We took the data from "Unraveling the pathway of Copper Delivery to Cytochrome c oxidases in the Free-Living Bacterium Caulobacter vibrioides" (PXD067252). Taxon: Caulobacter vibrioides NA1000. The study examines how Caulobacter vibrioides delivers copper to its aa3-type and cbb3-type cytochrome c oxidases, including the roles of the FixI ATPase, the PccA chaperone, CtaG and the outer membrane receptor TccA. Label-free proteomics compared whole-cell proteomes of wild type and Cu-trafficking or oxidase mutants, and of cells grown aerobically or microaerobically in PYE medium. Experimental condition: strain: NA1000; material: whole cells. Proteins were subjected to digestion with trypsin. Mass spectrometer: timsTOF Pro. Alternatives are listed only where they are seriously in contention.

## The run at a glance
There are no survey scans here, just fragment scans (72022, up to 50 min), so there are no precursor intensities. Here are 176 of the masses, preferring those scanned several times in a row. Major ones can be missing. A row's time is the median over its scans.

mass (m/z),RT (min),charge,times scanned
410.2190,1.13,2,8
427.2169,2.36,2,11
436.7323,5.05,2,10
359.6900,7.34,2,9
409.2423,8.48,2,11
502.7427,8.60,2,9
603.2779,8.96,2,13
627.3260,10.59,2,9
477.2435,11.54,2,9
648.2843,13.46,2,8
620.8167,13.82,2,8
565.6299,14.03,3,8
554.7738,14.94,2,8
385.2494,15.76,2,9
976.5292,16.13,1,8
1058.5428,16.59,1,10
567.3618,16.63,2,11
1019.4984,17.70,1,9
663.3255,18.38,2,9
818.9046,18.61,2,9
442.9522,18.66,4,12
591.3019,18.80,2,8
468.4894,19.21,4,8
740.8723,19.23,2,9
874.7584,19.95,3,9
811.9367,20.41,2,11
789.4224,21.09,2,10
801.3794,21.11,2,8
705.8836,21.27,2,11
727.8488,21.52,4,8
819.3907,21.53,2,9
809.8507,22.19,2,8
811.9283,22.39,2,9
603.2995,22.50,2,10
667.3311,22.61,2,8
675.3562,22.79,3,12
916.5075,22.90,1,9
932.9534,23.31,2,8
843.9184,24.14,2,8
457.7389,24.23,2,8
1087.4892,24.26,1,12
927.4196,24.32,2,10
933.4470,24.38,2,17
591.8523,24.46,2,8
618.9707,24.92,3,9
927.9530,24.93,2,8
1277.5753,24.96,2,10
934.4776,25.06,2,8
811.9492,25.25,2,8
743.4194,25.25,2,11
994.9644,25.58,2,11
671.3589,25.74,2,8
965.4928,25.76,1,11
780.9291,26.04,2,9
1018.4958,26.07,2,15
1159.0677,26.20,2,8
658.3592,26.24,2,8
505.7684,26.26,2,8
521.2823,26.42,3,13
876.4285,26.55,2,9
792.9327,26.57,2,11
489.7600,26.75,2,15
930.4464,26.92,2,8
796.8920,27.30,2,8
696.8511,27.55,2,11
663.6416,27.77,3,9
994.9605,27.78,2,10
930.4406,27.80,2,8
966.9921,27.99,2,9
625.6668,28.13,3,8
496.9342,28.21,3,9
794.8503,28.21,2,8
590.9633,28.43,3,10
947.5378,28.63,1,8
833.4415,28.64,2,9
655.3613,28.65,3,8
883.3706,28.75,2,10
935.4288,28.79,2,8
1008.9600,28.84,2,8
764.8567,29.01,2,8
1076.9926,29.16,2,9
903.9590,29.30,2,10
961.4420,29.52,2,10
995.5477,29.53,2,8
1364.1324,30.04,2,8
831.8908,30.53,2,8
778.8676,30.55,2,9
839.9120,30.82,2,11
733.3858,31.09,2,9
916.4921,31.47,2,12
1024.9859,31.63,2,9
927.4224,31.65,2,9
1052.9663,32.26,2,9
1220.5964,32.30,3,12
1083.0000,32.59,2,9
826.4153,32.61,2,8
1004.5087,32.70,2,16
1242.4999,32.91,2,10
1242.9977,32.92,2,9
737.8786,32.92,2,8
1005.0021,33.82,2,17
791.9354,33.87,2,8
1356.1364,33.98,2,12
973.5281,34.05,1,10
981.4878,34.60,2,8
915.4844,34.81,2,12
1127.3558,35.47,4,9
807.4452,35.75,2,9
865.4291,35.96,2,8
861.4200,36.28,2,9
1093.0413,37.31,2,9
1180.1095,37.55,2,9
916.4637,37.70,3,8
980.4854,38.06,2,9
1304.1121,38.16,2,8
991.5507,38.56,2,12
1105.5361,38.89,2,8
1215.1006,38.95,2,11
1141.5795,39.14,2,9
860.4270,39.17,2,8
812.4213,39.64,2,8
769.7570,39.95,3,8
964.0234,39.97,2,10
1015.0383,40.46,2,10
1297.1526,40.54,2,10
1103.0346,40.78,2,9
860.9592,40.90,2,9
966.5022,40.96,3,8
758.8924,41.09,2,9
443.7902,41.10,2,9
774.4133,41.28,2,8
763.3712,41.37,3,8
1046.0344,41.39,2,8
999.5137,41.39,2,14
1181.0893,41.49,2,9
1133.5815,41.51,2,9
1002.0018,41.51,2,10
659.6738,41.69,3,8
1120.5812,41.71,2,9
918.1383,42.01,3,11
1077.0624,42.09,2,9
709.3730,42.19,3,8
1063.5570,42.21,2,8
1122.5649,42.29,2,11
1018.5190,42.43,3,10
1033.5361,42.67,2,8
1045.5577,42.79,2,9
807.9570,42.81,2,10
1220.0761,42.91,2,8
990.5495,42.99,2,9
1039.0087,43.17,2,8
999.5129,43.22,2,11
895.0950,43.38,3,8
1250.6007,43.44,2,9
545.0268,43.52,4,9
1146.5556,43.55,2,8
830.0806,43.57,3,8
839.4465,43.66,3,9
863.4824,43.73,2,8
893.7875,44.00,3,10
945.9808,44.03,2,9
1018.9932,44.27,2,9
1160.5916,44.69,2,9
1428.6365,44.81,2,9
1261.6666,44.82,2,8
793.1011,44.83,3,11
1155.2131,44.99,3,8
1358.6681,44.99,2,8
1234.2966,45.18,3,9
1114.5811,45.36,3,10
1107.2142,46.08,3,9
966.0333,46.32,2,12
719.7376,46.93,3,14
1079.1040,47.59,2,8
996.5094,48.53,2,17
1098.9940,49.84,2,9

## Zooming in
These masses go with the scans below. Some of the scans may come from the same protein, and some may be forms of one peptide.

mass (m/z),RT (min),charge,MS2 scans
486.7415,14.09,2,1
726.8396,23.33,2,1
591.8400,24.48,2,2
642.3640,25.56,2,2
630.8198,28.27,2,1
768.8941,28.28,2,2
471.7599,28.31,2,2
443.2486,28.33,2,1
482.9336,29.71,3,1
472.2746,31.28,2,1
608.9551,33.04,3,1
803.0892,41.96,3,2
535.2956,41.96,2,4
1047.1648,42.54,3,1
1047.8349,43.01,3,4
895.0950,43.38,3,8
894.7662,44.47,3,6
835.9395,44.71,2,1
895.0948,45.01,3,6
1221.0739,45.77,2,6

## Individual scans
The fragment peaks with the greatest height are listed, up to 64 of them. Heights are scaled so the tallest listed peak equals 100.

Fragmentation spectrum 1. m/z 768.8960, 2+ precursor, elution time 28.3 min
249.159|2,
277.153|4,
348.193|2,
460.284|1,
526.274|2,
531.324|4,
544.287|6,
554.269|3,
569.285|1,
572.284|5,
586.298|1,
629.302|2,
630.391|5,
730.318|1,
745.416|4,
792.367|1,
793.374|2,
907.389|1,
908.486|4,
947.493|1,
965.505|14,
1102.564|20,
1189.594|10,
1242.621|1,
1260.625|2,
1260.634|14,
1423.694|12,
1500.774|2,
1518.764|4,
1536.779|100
Peptide candidates:
1. IYASHGYDVALTAR - 0.99
Protein: Ketoacyl reductase hetN (hetN, A0A0H3C620)
What each peak is:
m/z 249.159: a2+
m/z 277.153: b2+
m/z 348.193: b3+
m/z 460.284: y4+
m/z 531.324: y5+
m/z 544.287: a5+
m/z 554.269: b5-H2O+
m/z 572.284: b5+
m/z 586.298: y11-H2O++
m/z 629.302: b6+
m/z 630.391: y6+
m/z 745.416: y7+
m/z 792.367: b7+
m/z 907.389: b8+
m/z 908.486: y8+
m/z 947.493: y9-H2O+
m/z 965.505: y9+
m/z 1102.564: y10+
m/z 1189.594: y11+
m/z 1242.621: y12-H2O+
m/z 1260.634: y12+
m/z 1423.694: y13+
m/z 1536.779: parent+

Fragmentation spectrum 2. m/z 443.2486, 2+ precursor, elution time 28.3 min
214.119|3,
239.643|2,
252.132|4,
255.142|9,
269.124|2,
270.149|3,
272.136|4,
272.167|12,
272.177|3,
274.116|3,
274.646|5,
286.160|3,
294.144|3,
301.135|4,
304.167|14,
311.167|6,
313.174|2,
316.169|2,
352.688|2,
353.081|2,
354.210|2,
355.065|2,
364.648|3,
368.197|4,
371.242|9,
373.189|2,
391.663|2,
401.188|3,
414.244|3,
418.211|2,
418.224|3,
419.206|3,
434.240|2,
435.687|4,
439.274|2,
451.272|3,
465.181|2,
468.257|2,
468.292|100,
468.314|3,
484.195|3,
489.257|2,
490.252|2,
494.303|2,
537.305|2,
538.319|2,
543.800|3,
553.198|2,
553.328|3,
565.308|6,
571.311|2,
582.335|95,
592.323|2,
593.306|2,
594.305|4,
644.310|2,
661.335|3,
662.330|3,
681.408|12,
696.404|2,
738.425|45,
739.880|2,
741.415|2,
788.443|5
Peptide candidates:
1. FGVNPVPR - 0.99
Protein: TonB-dependent receptor (CCNA_02910, A0A0H3CBS1)
What each peak is:
m/z 214.119: VN internal
m/z 255.142: y2-NH3+
m/z 272.167: y2+
m/z 286.160: b3-H2O+
m/z 304.167: b3+
m/z 354.210: y3-NH3+
m/z 371.242: y3+
m/z 401.188: b4-NH3+
m/z 418.211: b4+
m/z 434.240: parent-H2O++
m/z 451.272: y4-NH3+
m/z 468.292: y4+
m/z 565.308: y5-NH3+
m/z 582.335: y5+
m/z 681.408: y6+
m/z 738.425: y7+

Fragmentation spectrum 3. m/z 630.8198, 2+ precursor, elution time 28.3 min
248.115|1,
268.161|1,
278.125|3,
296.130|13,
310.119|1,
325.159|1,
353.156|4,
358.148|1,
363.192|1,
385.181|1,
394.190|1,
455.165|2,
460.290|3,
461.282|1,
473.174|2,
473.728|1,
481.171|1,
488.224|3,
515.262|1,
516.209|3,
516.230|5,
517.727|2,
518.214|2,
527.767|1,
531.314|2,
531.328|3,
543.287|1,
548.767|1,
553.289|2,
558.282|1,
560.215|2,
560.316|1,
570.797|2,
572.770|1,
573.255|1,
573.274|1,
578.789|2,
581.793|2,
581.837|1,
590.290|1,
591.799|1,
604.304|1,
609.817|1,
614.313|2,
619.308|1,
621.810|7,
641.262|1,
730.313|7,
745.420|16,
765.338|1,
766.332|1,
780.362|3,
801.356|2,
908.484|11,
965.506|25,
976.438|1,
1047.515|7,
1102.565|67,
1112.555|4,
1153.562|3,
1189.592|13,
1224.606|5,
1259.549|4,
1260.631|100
Relative to scan 1, the neutral mass is about 276.15 Da lighter. The peaks in common include scan 1's y4+, y5+, y7+, y8+, y9+, y10+ and y11+. Shifted by that mass: that scan's b5+ to 296.130 (b3+ here), b6+ to 353.156 (b4+ here).
Peptide candidates:
1. ASHGYDVALTAR - 0.99
Protein: Ketoacyl reductase hetN (hetN, A0A0H3C620)
What each peak is:
m/z 278.125: b3-H2O+
m/z 296.130: b3+
m/z 325.159: a4+
m/z 353.156: b4+
m/z 460.290: y4+
m/z 473.174: HGYD internal
m/z 488.224: a5+
m/z 516.230: b5+
m/z 531.328: y5+
m/z 621.810: parent-H2O++
m/z 730.313: b7+
m/z 745.420: y7+
m/z 801.356: b8+
m/z 908.484: y8+
m/z 965.506: y9+
m/z 1102.565: y10+
m/z 1189.592: y11+
m/z 1260.631: parent+

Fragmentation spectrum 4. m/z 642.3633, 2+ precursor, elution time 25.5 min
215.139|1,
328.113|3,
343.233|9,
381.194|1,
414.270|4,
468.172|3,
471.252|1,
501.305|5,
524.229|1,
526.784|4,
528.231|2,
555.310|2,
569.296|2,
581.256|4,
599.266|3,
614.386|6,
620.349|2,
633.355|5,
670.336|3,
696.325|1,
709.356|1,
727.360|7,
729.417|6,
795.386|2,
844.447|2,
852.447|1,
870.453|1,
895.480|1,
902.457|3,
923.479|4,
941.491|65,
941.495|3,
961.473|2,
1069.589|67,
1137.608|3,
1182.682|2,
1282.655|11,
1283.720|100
Peptide candidates:
1. TIKPDDISAPVK - 0.99
Protein: TonB-dependent receptor (CCNA_02910, A0A0H3CBS1)
What each peak is:
m/z 215.139: b2+
m/z 328.113: PDD internal
m/z 343.233: b3+
m/z 414.270: y4+
m/z 471.252: b9++
m/z 501.305: y5+
m/z 526.784: y10-NH3++
m/z 528.231: PDDIS internal
m/z 555.310: b5+
m/z 599.266: PDDISA internal
m/z 614.386: y6+
m/z 633.355: parent-H2O++
m/z 670.336: b6+
m/z 729.417: y7+
m/z 844.447: y8+
m/z 852.447: b8-H2O+
m/z 870.453: b8+
m/z 923.479: b9-H2O+
m/z 941.495: b9+
m/z 1069.589: y10+
m/z 1137.608: b11+
m/z 1182.682: y11+
m/z 1283.720: parent+

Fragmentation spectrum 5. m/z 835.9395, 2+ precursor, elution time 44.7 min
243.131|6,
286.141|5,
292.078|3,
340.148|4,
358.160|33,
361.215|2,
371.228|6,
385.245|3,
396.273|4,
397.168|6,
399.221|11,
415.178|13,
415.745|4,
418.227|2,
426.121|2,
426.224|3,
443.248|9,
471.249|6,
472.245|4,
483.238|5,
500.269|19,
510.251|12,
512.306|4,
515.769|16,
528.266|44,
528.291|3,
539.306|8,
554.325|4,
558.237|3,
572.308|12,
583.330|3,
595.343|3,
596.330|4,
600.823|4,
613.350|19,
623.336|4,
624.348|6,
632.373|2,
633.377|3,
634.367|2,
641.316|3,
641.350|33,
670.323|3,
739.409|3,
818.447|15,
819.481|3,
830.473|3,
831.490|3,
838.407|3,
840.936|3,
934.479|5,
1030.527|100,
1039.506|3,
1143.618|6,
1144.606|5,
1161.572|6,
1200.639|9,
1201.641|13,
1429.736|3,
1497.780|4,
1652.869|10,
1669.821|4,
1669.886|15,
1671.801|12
Peptide candidates:
1. LEDLGLPDWGTLSVR - 0.99
Protein: TonB-dependent receptor (CCNA_02910, A0A0H3CBS1)
What each peak is:
m/z 243.131: b2+
m/z 286.141: DLG internal
m/z 340.148: b3-H2O+
m/z 358.160: b3+
m/z 361.215: y3+
m/z 399.221: DLGL internal
m/z 415.178: EDLG internal
m/z 443.248: a4+
m/z 471.249: b4+
m/z 500.269: a5+
m/z 510.251: b5-H2O+
m/z 515.769: y9++
m/z 528.266: b5+
m/z 572.308: y10++
m/z 600.823: y11++
m/z 623.336: b6-H2O+
m/z 632.373: y6+
m/z 641.350: b6+
m/z 670.323: PDWGTL internal
m/z 818.447: y7+
m/z 1030.527: y9+
m/z 1039.506: b9+
m/z 1143.618: y10+
m/z 1200.639: y11+
m/z 1201.641: y11+ M+1

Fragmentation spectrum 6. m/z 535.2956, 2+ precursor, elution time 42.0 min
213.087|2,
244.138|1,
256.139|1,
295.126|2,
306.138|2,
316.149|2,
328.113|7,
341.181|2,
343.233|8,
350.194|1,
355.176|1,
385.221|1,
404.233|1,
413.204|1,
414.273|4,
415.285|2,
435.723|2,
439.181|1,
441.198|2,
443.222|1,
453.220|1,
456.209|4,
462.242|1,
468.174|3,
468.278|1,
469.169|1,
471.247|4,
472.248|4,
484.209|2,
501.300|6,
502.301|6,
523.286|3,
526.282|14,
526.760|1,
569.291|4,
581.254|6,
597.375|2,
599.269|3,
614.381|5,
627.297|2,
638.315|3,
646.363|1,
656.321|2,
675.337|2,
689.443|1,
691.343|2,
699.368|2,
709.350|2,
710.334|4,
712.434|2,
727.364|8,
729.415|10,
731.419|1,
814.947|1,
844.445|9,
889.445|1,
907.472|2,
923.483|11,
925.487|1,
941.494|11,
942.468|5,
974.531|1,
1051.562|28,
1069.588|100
Compared with scan 4, this peptide measures about 214.14 Da lighter. Recurring here: scan 4's y4+, y5+, y6+, y7+ and y8+. Shifted by that mass: scan 4's b5+ to 341.181 (b3+ here), b6+ to 456.209 (b4+ here), b8+ to 656.321 (b6+ here), b9+ to 727.364 (b7+ here), b11+ to 923.483 (b9+ here).
Peptide candidates:
1. KPDDISAPVK - 0.99
Protein: TonB-dependent receptor (CCNA_02910, A0A0H3CBS1)
What each peak is:
m/z 316.149: DIS internal
m/z 328.113: PDD internal
m/z 341.181: b3+
m/z 343.233: y3+
m/z 355.176: b7-H2O++
m/z 414.273: y4+
m/z 439.181: b4-NH3+
m/z 441.198: PDDI internal
m/z 456.209: b4+
m/z 462.242: b9++
m/z 471.247: y9++
m/z 501.300: y5+
m/z 569.291: b5+
m/z 599.269: PDDISA internal
m/z 614.381: y6+
m/z 638.315: b6-H2O+
m/z 656.321: b6+
m/z 699.368: a7+
m/z 709.350: b7-H2O+
m/z 710.334: b7-NH3+
m/z 727.364: b7+
m/z 729.415: y7+
m/z 844.445: y8+
m/z 923.483: b9+
m/z 941.494: y9+
m/z 1069.588: parent+

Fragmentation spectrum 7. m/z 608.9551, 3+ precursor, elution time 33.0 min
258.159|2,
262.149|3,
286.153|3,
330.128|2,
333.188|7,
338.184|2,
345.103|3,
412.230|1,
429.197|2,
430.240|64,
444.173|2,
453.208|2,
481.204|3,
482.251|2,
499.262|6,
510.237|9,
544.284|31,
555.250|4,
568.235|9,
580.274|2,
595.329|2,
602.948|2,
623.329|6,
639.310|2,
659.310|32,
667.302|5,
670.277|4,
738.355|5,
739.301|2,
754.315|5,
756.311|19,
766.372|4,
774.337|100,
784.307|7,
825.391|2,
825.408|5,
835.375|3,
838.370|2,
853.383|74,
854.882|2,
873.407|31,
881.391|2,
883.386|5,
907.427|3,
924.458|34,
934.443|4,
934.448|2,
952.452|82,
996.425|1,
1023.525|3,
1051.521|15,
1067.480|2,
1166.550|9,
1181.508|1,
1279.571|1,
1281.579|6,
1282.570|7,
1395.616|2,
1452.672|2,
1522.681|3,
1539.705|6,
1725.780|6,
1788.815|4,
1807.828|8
Peptide candidates:
1. VWSHLDDVVDDNPASR - 0.99
Protein: TonB-dependent receptor (CCNA_02910, A0A0H3CBS1)
What each peak is:
m/z 258.159: a2+
m/z 262.149: y2+
m/z 286.153: b2+
m/z 330.128: DDV internal
m/z 333.188: y3+
m/z 338.184: SHL internal
m/z 345.103: DDN internal
m/z 412.230: y4-H2O+
m/z 429.197: DDVV internal
m/z 430.240: y4+
m/z 444.173: VDDN internal
m/z 453.208: SHLD internal
m/z 481.204: HLDD internal
m/z 544.284: y5+
m/z 602.948: parent-H2O+++
m/z 623.329: b5+
m/z 659.310: y6+
m/z 738.355: b6+
m/z 774.337: y7+
m/z 825.391: a7+
m/z 835.375: b7-H2O+
m/z 853.383: b7+
m/z 854.882: y15-NH3++
m/z 873.407: y8+
m/z 924.458: a8+
m/z 934.443: b8-H2O+
m/z 952.452: b8+
m/z 1023.525: a9+
m/z 1051.521: b9+
m/z 1166.550: b10+
m/z 1281.579: b11+
m/z 1395.616: b12+
m/z 1452.672: y13+
m/z 1522.681: y14-NH3+
m/z 1539.705: y14+
m/z 1725.780: y15+

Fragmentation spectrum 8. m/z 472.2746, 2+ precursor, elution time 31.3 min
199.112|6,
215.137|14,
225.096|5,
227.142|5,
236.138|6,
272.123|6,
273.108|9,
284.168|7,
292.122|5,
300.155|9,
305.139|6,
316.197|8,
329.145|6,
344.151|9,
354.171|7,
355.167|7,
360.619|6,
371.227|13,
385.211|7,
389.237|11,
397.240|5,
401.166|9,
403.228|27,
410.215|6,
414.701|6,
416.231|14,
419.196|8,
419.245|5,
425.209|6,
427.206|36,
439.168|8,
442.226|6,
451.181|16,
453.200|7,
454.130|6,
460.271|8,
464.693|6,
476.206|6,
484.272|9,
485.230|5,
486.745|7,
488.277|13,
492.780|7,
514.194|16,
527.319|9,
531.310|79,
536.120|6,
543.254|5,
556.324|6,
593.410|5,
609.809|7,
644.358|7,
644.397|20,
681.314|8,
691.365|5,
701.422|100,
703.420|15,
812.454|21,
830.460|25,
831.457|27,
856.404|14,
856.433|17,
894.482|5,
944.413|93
Peptide candidates:
1. LEGLAAEIK - 0.99
Protein: Ketoacyl reductase hetN (hetN, A0A0H3C620)
What each peak is:
m/z 215.137: a2+
m/z 272.123: AAE internal
m/z 300.155: b3+
m/z 371.227: y3-H2O+
m/z 389.237: y3+
m/z 460.271: y4+
m/z 484.272: b5+
m/z 531.310: y5+
m/z 644.397: y6+
m/z 701.422: y7+
m/z 812.454: y8-H2O+
m/z 830.460: y8+
m/z 831.457: y8+ M+1

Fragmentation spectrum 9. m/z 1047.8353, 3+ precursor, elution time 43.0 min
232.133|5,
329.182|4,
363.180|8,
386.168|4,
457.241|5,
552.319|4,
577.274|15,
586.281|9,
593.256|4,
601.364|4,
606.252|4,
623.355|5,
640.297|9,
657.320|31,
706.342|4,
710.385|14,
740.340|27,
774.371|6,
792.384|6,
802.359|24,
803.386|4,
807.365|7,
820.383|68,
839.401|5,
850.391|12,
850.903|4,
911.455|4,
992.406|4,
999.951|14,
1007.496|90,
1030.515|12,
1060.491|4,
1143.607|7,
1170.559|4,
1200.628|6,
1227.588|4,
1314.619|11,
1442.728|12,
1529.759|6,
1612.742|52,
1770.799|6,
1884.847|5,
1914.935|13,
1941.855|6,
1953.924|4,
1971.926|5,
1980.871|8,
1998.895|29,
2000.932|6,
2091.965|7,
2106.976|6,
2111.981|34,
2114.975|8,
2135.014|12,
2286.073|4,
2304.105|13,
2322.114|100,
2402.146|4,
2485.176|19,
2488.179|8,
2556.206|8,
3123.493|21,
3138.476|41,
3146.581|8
Peptide candidates:
1. NLTQEAYPILGGNASPSNSGYPAVYDVMGR - 0.99
Protein: TonB-dependent receptor (CCNA_02910, A0A0H3CBS1)
What each peak is:
m/z 329.182: b3+
m/z 363.180: y3+
m/z 386.168: SPSN internal
m/z 457.241: b4+
m/z 577.274: y5+
m/z 586.281: b5+
m/z 606.252: PSNSGY internal
m/z 640.297: b6-NH3+
m/z 657.320: b6+
m/z 740.340: y6+
m/z 792.384: a7+
m/z 820.383: b7+
m/z 839.401: y7+
m/z 850.391: y16++
m/z 999.951: y20++
m/z 1007.496: y9+
m/z 1030.515: b9+
m/z 1143.607: b10+
m/z 1170.559: y10+
m/z 1200.628: b11+
m/z 1227.588: y11+
m/z 1314.619: y12+
m/z 1442.728: b14+
m/z 1529.759: b15+
m/z 1612.742: y15+
m/z 1770.799: y17+
m/z 1884.847: y18+
m/z 1914.935: b19+
m/z 1941.855: y19+
m/z 1953.924: b20-H2O+
m/z 1971.926: b20+
m/z 1980.871: y20-H2O+
m/z 1998.895: y20+
m/z 2111.981: y21+
m/z 2135.014: b21+
m/z 2286.073: b23-NH3+
m/z 2304.105: y23-H2O+
m/z 2322.114: y23+
m/z 2402.146: b24+
m/z 2485.176: y24+
m/z 2556.206: y25+

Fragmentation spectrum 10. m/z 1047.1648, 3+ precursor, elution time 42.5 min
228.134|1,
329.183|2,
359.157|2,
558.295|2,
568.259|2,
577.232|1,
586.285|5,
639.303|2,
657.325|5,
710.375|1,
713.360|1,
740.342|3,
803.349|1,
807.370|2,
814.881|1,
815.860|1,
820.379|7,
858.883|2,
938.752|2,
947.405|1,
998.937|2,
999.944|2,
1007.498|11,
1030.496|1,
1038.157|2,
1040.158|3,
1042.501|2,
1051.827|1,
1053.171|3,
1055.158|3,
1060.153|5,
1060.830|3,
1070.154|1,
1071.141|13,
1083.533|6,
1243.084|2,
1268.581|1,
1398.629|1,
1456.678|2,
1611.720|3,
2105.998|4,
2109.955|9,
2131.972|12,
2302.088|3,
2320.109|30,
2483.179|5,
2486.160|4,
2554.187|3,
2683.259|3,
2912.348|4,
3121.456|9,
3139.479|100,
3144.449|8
Peptide candidates:
1. NLTQEAYPILGGNAS[-18.0106]P[+15.9949]SNSGYPAVYDVMGR - 0.35
Protein: TonB-dependent receptor (CCNA_02910, A0A0H3CBS1), if the peptide is right
What each peak is:
m/z 228.134: b2+
m/z 329.183: b3+
m/z 359.157: TQE internal
m/z 586.285: b5+
m/z 639.303: b6-H2O+
m/z 657.325: b6+
m/z 740.342: y6+
m/z 803.349: b7-NH3+
m/z 814.881: y15++
m/z 820.379: b7+
m/z 998.937: y20++
m/z 1007.498: y9+
m/z 1268.581: y25-H2O++
m/z 1456.678: y28++
m/z 1611.720: y15-NH3+
m/z 2109.955: y21+
m/z 2302.088: y23-H2O+
m/z 2320.109: y23+
m/z 2483.179: y24+
m/z 2554.187: y25+
m/z 2683.259: y26+
m/z 2912.348: y28+
m/z 3139.479: parent+

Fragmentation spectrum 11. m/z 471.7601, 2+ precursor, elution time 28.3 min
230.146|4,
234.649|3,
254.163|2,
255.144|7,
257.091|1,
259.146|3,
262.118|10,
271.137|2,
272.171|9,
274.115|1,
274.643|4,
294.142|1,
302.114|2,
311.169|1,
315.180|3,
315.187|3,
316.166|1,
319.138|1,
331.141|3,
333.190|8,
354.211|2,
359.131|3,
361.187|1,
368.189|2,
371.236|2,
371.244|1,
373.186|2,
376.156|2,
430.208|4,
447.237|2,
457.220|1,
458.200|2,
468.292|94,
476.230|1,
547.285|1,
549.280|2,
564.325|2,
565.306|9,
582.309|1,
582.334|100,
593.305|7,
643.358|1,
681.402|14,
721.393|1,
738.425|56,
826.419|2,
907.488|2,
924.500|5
Compared with scan 2, this peptide measures about 57.02 Da heavier. The peaks in common include scan 2's y2+, y4+, y5+, y6+ and y7+. Shifted by that mass: scan 2's b3+ to 361.187 (b4+ here).
Peptide candidates:
1. GFGVNPVPR - 0.99
Protein: TonB-dependent receptor (CCNA_02910, A0A0H3CBS1)
What each peak is:
m/z 234.649: y4++
m/z 254.163: y2-H2O+
m/z 255.144: y2-NH3+
m/z 262.118: b3+
m/z 271.137: GVN internal
m/z 272.171: y2+
m/z 311.169: VNP internal
m/z 333.190: a4+
m/z 354.211: y3-NH3+
m/z 361.187: b4+
m/z 368.189: GVNP internal
m/z 457.220: b5-H2O+
m/z 458.200: b5-NH3+
m/z 468.292: y4+
m/z 565.306: y5-NH3+
m/z 582.334: y5+
m/z 681.402: y6+
m/z 721.393: y7-NH3+
m/z 738.425: y7+

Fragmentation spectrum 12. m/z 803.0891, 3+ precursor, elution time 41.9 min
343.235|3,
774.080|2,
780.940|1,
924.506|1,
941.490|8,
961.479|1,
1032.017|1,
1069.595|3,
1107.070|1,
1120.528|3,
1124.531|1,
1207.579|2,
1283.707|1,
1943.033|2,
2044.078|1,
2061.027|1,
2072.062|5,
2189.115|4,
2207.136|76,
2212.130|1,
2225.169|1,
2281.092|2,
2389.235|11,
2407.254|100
Peptide candidates:
1. SLYTNT[-18.0106]WLYTIKPDDISAPVK - 0.25
2. SLYT[-18.0106]NTWLYTIKPDDISAPVK - 0.10
The peaks do not settle the modification site.
Protein: TonB-dependent receptor (CCNA_02910, A0A0H3CBS1), if the peptide is right
What each peak is (first sequence):
m/z 343.235: y3+
m/z 774.080: y20+++
m/z 941.490: y9+
m/z 961.479: b8+
m/z 1069.595: y10+
m/z 1124.531: b9+
m/z 1207.579: b10-H2O+
m/z 1283.707: y12+
m/z 1943.033: y17+
m/z 2044.078: y18+
m/z 2189.115: y19-H2O+
m/z 2207.136: y19+
m/z 2407.254: parent+

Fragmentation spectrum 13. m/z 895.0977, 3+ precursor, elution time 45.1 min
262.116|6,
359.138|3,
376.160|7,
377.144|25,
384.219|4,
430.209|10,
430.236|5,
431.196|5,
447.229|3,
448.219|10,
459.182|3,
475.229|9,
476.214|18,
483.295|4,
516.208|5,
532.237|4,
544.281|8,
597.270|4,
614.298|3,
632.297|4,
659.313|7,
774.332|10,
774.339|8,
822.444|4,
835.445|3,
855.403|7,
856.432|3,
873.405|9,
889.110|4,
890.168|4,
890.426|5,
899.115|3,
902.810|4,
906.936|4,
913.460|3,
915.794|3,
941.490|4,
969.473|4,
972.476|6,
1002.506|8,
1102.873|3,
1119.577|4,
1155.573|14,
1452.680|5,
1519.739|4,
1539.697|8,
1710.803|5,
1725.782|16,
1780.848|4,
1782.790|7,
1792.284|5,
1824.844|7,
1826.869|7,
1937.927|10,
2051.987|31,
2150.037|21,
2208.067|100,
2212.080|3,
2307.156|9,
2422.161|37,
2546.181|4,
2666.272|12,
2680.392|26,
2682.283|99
Relative to scan 7, this peptide measures about 858.43 Da heavier. Recurring here: scan 7's y4+, y5+, y6+, y7+, y8+, y13+, y14+ and y15+.
Peptide candidates:
1. FNN[+0.9840]VGVNLVWSHLDDVVDDNPASR - 0.60
2. FN[+0.9840]NVGVNLVWSHLDDVVDDNPASR - 0.35
The peaks do not settle the modification site.
Protein: TonB-dependent receptor (CCNA_02910, A0A0H3CBS1)
What each peak is (first sequence):
m/z 262.116: b2+
m/z 359.138: b3-H2O+
m/z 377.144: b3+
m/z 430.236: y4+
m/z 448.219: a4+
m/z 459.182: b4-NH3+
m/z 476.214: b4+
m/z 516.208: b5-NH3+
m/z 544.281: y5+
m/z 614.298: b6-H2O+
m/z 632.297: b6+
m/z 659.313: y6+
m/z 774.339: y7+
m/z 855.403: y8-H2O+
m/z 873.405: y8+
m/z 889.110: parent-H2O+++
m/z 941.490: b9-NH3+
m/z 969.473: y17++
m/z 972.476: y9+
m/z 1452.680: y13+
m/z 1539.697: y14+
m/z 1725.782: y15+
m/z 1824.844: y16+
m/z 1937.927: y17+
m/z 2051.987: y18+
m/z 2208.067: y20+
m/z 2307.156: y21+
m/z 2422.161: b22+

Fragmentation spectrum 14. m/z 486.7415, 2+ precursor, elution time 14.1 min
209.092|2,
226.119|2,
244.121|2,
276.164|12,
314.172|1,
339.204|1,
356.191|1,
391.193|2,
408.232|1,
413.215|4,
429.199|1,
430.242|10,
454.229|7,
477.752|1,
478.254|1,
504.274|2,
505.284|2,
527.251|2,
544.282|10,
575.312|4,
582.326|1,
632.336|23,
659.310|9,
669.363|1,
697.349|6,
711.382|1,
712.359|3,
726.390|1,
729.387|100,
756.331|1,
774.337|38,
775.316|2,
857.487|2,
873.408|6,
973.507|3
Compared with scan 7, this peptide measures about 852.38 Da lighter. Shared peaks include that scan's y4+, y5+, y6+, y7+ and y8+. Shifted by that mass: scan 7's b10+ to 314.172 (b3+ here), b11+ to 429.199 (b4+ here).
Peptide candidates:
1. VVDDNPASR - 0.99
Protein: TonB-dependent receptor (CCNA_02910, A0A0H3CBS1)
What each peak is:
m/z 314.172: b3+
m/z 413.215: y4-NH3+
m/z 429.199: b4+
m/z 430.242: y4+
m/z 544.282: y5+
m/z 659.310: y6+
m/z 756.331: y7-H2O+
m/z 774.337: y7+
m/z 873.408: y8+

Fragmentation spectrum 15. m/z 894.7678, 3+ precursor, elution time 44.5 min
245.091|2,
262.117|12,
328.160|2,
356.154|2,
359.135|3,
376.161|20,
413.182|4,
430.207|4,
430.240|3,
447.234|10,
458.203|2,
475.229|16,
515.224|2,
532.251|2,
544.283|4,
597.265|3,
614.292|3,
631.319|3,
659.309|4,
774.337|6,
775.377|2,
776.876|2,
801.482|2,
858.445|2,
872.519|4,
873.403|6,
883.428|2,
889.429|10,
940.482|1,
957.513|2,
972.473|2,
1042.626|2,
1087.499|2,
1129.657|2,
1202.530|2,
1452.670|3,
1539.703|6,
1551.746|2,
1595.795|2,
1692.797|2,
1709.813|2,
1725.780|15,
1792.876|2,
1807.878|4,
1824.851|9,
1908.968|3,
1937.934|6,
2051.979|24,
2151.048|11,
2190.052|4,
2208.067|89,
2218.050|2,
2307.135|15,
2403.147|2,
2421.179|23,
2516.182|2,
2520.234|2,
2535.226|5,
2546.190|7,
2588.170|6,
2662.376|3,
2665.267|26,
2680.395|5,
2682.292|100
Relative to scan 7, the neutral mass is about 857.44 Da heavier. Shared peaks include that scan's y4+, y5+, y6+, y7+, y8+, y13+, y14+ and y15+. Shifted by that mass: that scan's b6+ to 1595.795 (b14+ here), b9+ to 1908.968 (b17+ here).
Peptide candidates:
1. FNNVGVNLVWSHLDDVVDDNPASR - 0.99
Protein: TonB-dependent receptor (CCNA_02910, A0A0H3CBS1)
What each peak is:
m/z 245.091: b2-NH3+
m/z 262.117: b2+
m/z 328.160: NNV internal
m/z 359.135: b3-NH3+
m/z 376.161: b3+
m/z 430.240: y4+
m/z 447.234: a4+
m/z 458.203: b4-NH3+
m/z 475.229: b4+
m/z 515.224: b5-NH3+
m/z 532.251: b5+
m/z 544.283: y5+
m/z 614.292: b6-NH3+
m/z 631.319: b6+
m/z 659.309: y6+
m/z 774.337: y7+
m/z 858.445: b8+
m/z 873.403: y8+
m/z 940.482: b9-NH3+
m/z 957.513: b9+
m/z 972.473: y9+
m/z 1087.499: y10+
m/z 1202.530: y11+
m/z 1452.670: y13+
m/z 1539.703: y14+
m/z 1595.795: b14+
m/z 1692.797: b15-H2O+
m/z 1725.780: y15+
m/z 1792.876: b16-NH3+
m/z 1824.851: y16+
m/z 1908.968: b17+
m/z 1937.934: y17+
m/z 2051.979: y18+
m/z 2151.048: y19+
m/z 2190.052: y20-H2O+
m/z 2208.067: y20+
m/z 2307.135: y21+
m/z 2403.147: b22-H2O+
m/z 2535.226: y23+
m/z 2682.292: parent+

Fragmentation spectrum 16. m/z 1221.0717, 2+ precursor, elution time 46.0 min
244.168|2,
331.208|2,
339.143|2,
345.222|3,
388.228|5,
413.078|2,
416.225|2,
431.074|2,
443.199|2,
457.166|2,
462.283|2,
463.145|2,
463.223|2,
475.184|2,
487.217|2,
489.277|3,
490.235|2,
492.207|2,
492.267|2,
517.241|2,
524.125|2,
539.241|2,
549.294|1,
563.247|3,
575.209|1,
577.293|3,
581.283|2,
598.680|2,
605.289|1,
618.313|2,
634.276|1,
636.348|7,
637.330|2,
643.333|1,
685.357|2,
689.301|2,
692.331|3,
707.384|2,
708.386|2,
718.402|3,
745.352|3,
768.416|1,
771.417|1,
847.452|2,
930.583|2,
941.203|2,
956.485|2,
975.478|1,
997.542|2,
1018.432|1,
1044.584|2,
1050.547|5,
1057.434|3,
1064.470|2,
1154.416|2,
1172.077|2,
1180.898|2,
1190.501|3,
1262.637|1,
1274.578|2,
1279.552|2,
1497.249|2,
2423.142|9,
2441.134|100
Peptide candidates:
1. NYVDLSADWDVNDNLAFTGGVR - 0.90
Protein: TonB-dependent receptor (CCNA_02910, A0A0H3CBS1)
What each peak is:
m/z 331.208: y3+
m/z 388.228: y4+
m/z 475.184: b4-NH3+
m/z 489.277: y5+
m/z 492.207: b4+
m/z 605.289: b5+
m/z 636.348: y6+
m/z 692.331: b6+
m/z 707.384: y7+
m/z 745.352: b7-H2O+
m/z 975.478: y18++
m/z 1064.470: b9+
m/z 1262.637: y12+
m/z 2441.134: parent+

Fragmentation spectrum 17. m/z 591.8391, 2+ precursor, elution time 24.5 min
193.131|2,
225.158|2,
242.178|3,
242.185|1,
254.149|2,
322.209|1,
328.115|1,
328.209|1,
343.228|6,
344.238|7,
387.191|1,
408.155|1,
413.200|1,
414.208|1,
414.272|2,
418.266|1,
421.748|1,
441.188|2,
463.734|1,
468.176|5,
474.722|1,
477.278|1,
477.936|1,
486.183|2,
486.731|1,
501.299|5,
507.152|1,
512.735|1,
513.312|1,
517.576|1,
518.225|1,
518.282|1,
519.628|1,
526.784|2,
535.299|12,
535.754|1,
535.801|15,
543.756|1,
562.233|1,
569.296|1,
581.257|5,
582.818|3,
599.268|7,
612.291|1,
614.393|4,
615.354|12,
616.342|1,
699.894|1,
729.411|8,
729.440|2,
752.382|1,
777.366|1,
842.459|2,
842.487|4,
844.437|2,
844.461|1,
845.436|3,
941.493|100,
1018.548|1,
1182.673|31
Compared with scan 4, the neutral mass is about 101.05 Da lighter. Recurring here: scan 4's y4+, y5+, y6+, y7+ and y8+. Shifted by that mass: that scan's b3+ to 242.185 (b2+ here), b6+ to 569.296 (b5+ here).
Peptide candidates:
1. IKPDDISAPVK - 0.99
Protein: TonB-dependent receptor (CCNA_02910, A0A0H3CBS1)
What each peak is:
m/z 225.158: b2-NH3+
m/z 242.185: b2+
m/z 322.209: b3-NH3+
m/z 328.115: PDD internal
m/z 343.228: y3+
m/z 414.208: y8-NH3++
m/z 414.272: y4+
m/z 501.299: y5+
m/z 526.784: y10-NH3++
m/z 535.299: y10++
m/z 535.801: y10++ M+1
m/z 569.296: b5+
m/z 599.268: PDDISA internal
m/z 614.393: y6+
m/z 729.411: y7+
m/z 752.382: b7-NH3+
m/z 844.437: y8+
m/z 941.493: y9+
m/z 1018.548: b10-H2O+
m/z 1182.673: parent+

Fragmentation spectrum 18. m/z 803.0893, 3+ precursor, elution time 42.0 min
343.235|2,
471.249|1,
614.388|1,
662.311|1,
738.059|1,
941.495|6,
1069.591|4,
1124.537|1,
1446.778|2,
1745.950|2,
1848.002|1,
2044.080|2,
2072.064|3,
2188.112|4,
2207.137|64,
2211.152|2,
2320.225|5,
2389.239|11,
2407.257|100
Peptide candidates:
1. SLYTNT[-18.0106]WLYTIKPDDISAPVK - 0.40
2. SLYT[-18.0106]NTWLYTIKPDDISAPVK - 0.35
3. S[-18.0106]LYTNTWLYTIKPDDISAPVK - 0.10
The peaks do not settle the modification site.
Protein: TonB-dependent receptor (CCNA_02910, A0A0H3CBS1)
What each peak is (first sequence):
m/z 343.235: y3+
m/z 471.249: y9++
m/z 614.388: y6+
m/z 662.311: b6+
m/z 941.495: y9+
m/z 1069.591: y10+
m/z 1124.537: b9+
m/z 1446.778: y13+
m/z 1745.950: y15+
m/z 2044.080: y18+
m/z 2207.137: y19+
m/z 2320.225: y20+
m/z 2407.257: parent+

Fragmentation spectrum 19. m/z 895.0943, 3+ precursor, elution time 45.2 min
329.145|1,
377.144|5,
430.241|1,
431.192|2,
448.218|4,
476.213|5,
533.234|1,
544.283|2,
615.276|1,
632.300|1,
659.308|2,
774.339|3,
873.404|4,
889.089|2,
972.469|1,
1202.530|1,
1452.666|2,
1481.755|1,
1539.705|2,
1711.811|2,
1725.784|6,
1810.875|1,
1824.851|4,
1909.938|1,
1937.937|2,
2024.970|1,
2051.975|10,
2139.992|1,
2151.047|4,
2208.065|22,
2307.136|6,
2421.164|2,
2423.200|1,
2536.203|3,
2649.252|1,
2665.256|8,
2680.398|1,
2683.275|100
Against scan 15, this peptide measures about 0.98 Da heavier. The peaks in common include scan 15's y14+, y15+, y16+, y17+, y18+, y19+, y20+ and y21+. Shifted by that mass: that scan's b3+ to 377.144, b4+ to 476.213, b5+ to 533.234, b6+ to 632.300, b17+ to 1909.938.
Peptide candidates:
1. FN[+0.9840]NVGVNLVWSHLDDVVDDNPASR - 0.55
2. FNN[+0.9840]VGVNLVWSHLDDVVDDNPASR - 0.45
The peaks do not settle the modification site.
Protein: TonB-dependent receptor (CCNA_02910, A0A0H3CBS1)
What each peak is (first sequence):
m/z 329.145: N[+0.9840]NV internal
m/z 377.144: b3+
m/z 430.241: y4+
m/z 448.218: a4+
m/z 476.213: b4+
m/z 533.234: b5+
m/z 544.283: y5+
m/z 615.276: b6-NH3+
m/z 632.300: b6+
m/z 659.308: y6+
m/z 774.339: y7+
m/z 873.404: y8+
m/z 889.089: parent-H2O+++
m/z 972.469: y9+
m/z 1202.530: y11+
m/z 1452.666: y13+
m/z 1481.755: b13+
m/z 1539.705: y14+
m/z 1711.811: b15+
m/z 1725.784: y15+
m/z 1810.875: b16+
m/z 1824.851: y16+
m/z 1909.938: b17+
m/z 1937.937: y17+
m/z 2024.970: b18+
m/z 2051.975: y18+
m/z 2139.992: b19+
m/z 2151.047: y19+
m/z 2208.065: y20+
m/z 2307.136: y21+
m/z 2421.164: y22+
m/z 2536.203: y23+
m/z 2683.275: parent+

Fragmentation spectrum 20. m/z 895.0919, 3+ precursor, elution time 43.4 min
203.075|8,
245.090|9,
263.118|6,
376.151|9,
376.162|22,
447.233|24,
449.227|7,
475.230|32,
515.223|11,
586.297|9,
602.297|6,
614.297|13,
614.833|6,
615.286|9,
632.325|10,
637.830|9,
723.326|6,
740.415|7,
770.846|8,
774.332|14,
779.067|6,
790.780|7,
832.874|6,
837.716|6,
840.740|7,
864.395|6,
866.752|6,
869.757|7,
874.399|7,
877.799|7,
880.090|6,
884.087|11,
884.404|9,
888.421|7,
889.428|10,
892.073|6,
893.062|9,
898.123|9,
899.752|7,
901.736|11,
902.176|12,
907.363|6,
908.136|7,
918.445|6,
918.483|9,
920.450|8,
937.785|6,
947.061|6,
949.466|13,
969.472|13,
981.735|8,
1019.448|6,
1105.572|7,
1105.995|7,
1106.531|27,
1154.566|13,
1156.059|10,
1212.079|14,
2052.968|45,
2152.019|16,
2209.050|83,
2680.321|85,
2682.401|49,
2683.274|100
Relative to scan 15, the neutral mass is about 0.97 Da heavier. Recurring here: that scan's b3+, b4+ and y7+. Shifted by that mass: scan 15's y18+ to 2052.968, y19+ to 2152.019, y20+ to 2209.050.
Peptide candidates:
1. FNNVGVN[+0.9840]LVWSHLDDVVDDNPASR - 0.65
Protein: TonB-dependent receptor (CCNA_02910, A0A0H3CBS1), if the peptide is right
What each peak is:
m/z 245.090: b2-NH3+
m/z 376.162: b3+
m/z 447.233: a4+
m/z 475.230: b4+
m/z 515.223: b5-NH3+
m/z 614.297: b6-NH3+
m/z 774.332: y7+
m/z 889.428: parent-NH3+++
m/z 969.472: y17++
m/z 1154.566: y21++
m/z 2052.968: y18+
m/z 2152.019: y19+
m/z 2209.050: y20+
m/z 2683.274: parent+

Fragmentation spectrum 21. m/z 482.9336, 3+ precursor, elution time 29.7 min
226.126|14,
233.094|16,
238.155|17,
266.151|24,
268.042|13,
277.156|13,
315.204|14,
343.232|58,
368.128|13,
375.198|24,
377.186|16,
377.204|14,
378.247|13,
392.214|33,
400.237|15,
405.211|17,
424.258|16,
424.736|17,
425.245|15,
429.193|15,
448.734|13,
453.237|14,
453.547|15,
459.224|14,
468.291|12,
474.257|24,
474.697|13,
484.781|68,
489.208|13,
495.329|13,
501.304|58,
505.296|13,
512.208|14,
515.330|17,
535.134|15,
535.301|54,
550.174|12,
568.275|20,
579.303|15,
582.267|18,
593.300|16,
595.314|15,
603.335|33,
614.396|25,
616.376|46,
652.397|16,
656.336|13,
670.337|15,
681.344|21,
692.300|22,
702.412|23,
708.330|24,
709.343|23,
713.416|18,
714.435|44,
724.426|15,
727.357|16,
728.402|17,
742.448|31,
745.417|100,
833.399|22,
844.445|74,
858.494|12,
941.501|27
Against scan 4, this peptide measures about 163.07 Da heavier. The peaks in common include that scan's y5+, y6+ and y8+. Moved by the same mass: scan 4's b6+ to 833.399 (b7+ here).
Peptide candidates:
1. YTIKPDDISAPVK - 0.99
Protein: TonB-dependent receptor (CCNA_02910, A0A0H3CBS1)
What each peak is:
m/z 343.232: y3+
m/z 501.304: y5+
m/z 535.301: y10++
m/z 614.396: y6+
m/z 833.399: b7+
m/z 844.445: y8+
m/z 941.501: y9+

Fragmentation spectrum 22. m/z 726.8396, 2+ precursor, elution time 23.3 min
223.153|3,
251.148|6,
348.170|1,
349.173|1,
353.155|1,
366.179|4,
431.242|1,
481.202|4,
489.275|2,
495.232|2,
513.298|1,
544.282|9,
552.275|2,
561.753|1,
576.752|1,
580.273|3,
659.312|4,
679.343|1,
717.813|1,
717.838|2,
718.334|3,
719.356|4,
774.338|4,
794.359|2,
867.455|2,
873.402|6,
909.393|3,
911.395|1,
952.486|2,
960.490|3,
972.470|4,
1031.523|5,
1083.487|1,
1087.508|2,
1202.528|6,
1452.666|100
Compared with scan 7, this peptide measures about 372.18 Da lighter. The peaks in common include scan 7's y5+, y6+, y7+ and y8+. Moved by the same mass: that scan's b5+ to 251.148 (b2+ here), b6+ to 366.179 (b3+ here), b7+ to 481.202 (b4+ here), b8+ to 580.273 (b5+ here), b9+ to 679.343 (b6+ here).
Peptide candidates:
1. HLDDVVDDNPASR - 0.99
Protein: TonB-dependent receptor (CCNA_02910, A0A0H3CBS1)
What each peak is:
m/z 223.153: a2+
m/z 251.148: b2+
m/z 348.170: b3-H2O+
m/z 366.179: b3+
m/z 481.202: b4+
m/z 544.282: y5+
m/z 552.275: a5+
m/z 580.273: b5+
m/z 659.312: y6+
m/z 679.343: b6+
m/z 717.838: parent-H2O++
m/z 718.334: parent-NH3++
m/z 774.338: y7+
m/z 794.359: b7+
m/z 873.402: y8+
m/z 909.393: b8+
m/z 972.470: y9+
m/z 1087.508: y10+
m/z 1202.528: y11+
m/z 1452.666: parent+

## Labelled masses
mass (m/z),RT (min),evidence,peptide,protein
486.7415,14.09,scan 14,VVDDNPASR,TonB-dependent receptor (A0A0H3CBS1)
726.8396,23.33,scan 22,HLDDVVDDNPASR,TonB-dependent receptor (A0A0H3CBS1)
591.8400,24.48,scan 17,IKPDDISAPVK,TonB-dependent receptor (A0A0H3CBS1)
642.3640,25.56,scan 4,TIKPDDISAPVK,TonB-dependent receptor (A0A0H3CBS1)
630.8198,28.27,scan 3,ASHGYDVALTAR,hetN
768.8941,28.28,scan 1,IYASHGYDVALTAR,hetN
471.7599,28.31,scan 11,GFGVNPVPR,TonB-dependent receptor (A0A0H3CBS1)
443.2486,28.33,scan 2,FGVNPVPR,TonB-dependent receptor (A0A0H3CBS1)
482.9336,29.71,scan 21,YTIKPDDISAPVK,TonB-dependent receptor (A0A0H3CBS1)
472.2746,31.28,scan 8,LEGLAAEIK,hetN
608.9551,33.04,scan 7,VWSHLDDVVDDNPASR,TonB-dependent receptor (A0A0H3CBS1)
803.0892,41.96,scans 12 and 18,SLYTNT[-18.0106]WLYTIKPDDISAPVK (site uncertain),TonB-dependent receptor (A0A0H3CBS1)
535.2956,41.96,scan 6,KPDDISAPVK,TonB-dependent receptor (A0A0H3CBS1)
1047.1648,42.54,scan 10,NLTQEAYPILGGNAS[-18.0106]P[+15.9949]SNSGYPAVYDVMGR (only a guess),"TonB-dependent receptor (A0A0H3CBS1), if the peptide is right"
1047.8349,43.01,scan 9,NLTQEAYPILGGNASPSNSGYPAVYDVMGR,TonB-dependent receptor (A0A0H3CBS1)
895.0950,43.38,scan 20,FNNVGVN[+0.9840]LVWSHLDDVVDDNPASR (uncertain),"TonB-dependent receptor (A0A0H3CBS1), if the peptide is right"
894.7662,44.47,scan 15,FNNVGVNLVWSHLDDVVDDNPASR,TonB-dependent receptor (A0A0H3CBS1)
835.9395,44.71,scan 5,LEDLGLPDWGTLSVR,TonB-dependent receptor (A0A0H3CBS1)
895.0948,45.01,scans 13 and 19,FNN[+0.9840]VGVNLVWSHLDDVVDDNPASR (site uncertain),TonB-dependent receptor (A0A0H3CBS1)
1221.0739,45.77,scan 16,NYVDLSADWDVNDNLAFTGGVR,TonB-dependent receptor (A0A0H3CBS1)

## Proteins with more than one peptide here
- Scans 1, 3 and 8: 3 peptides of Ketoacyl reductase hetN (hetN, A0A0H3C620). These scans cover residues 22-35 and 40-48 of its 266 residues.
- Scans 2, 4, 5, 6, 7, 9, 11, 13, 14, 15, 16, 17, 18, 19, 21 and 22: 14 peptides of TonB-dependent receptor (CCNA_02910, A0A0H3CBS1). These scans cover residues 820-855, 866-874, 885-908 and 918-969 of its 979 residues. Scans 10, 12 and 20 may belong here too.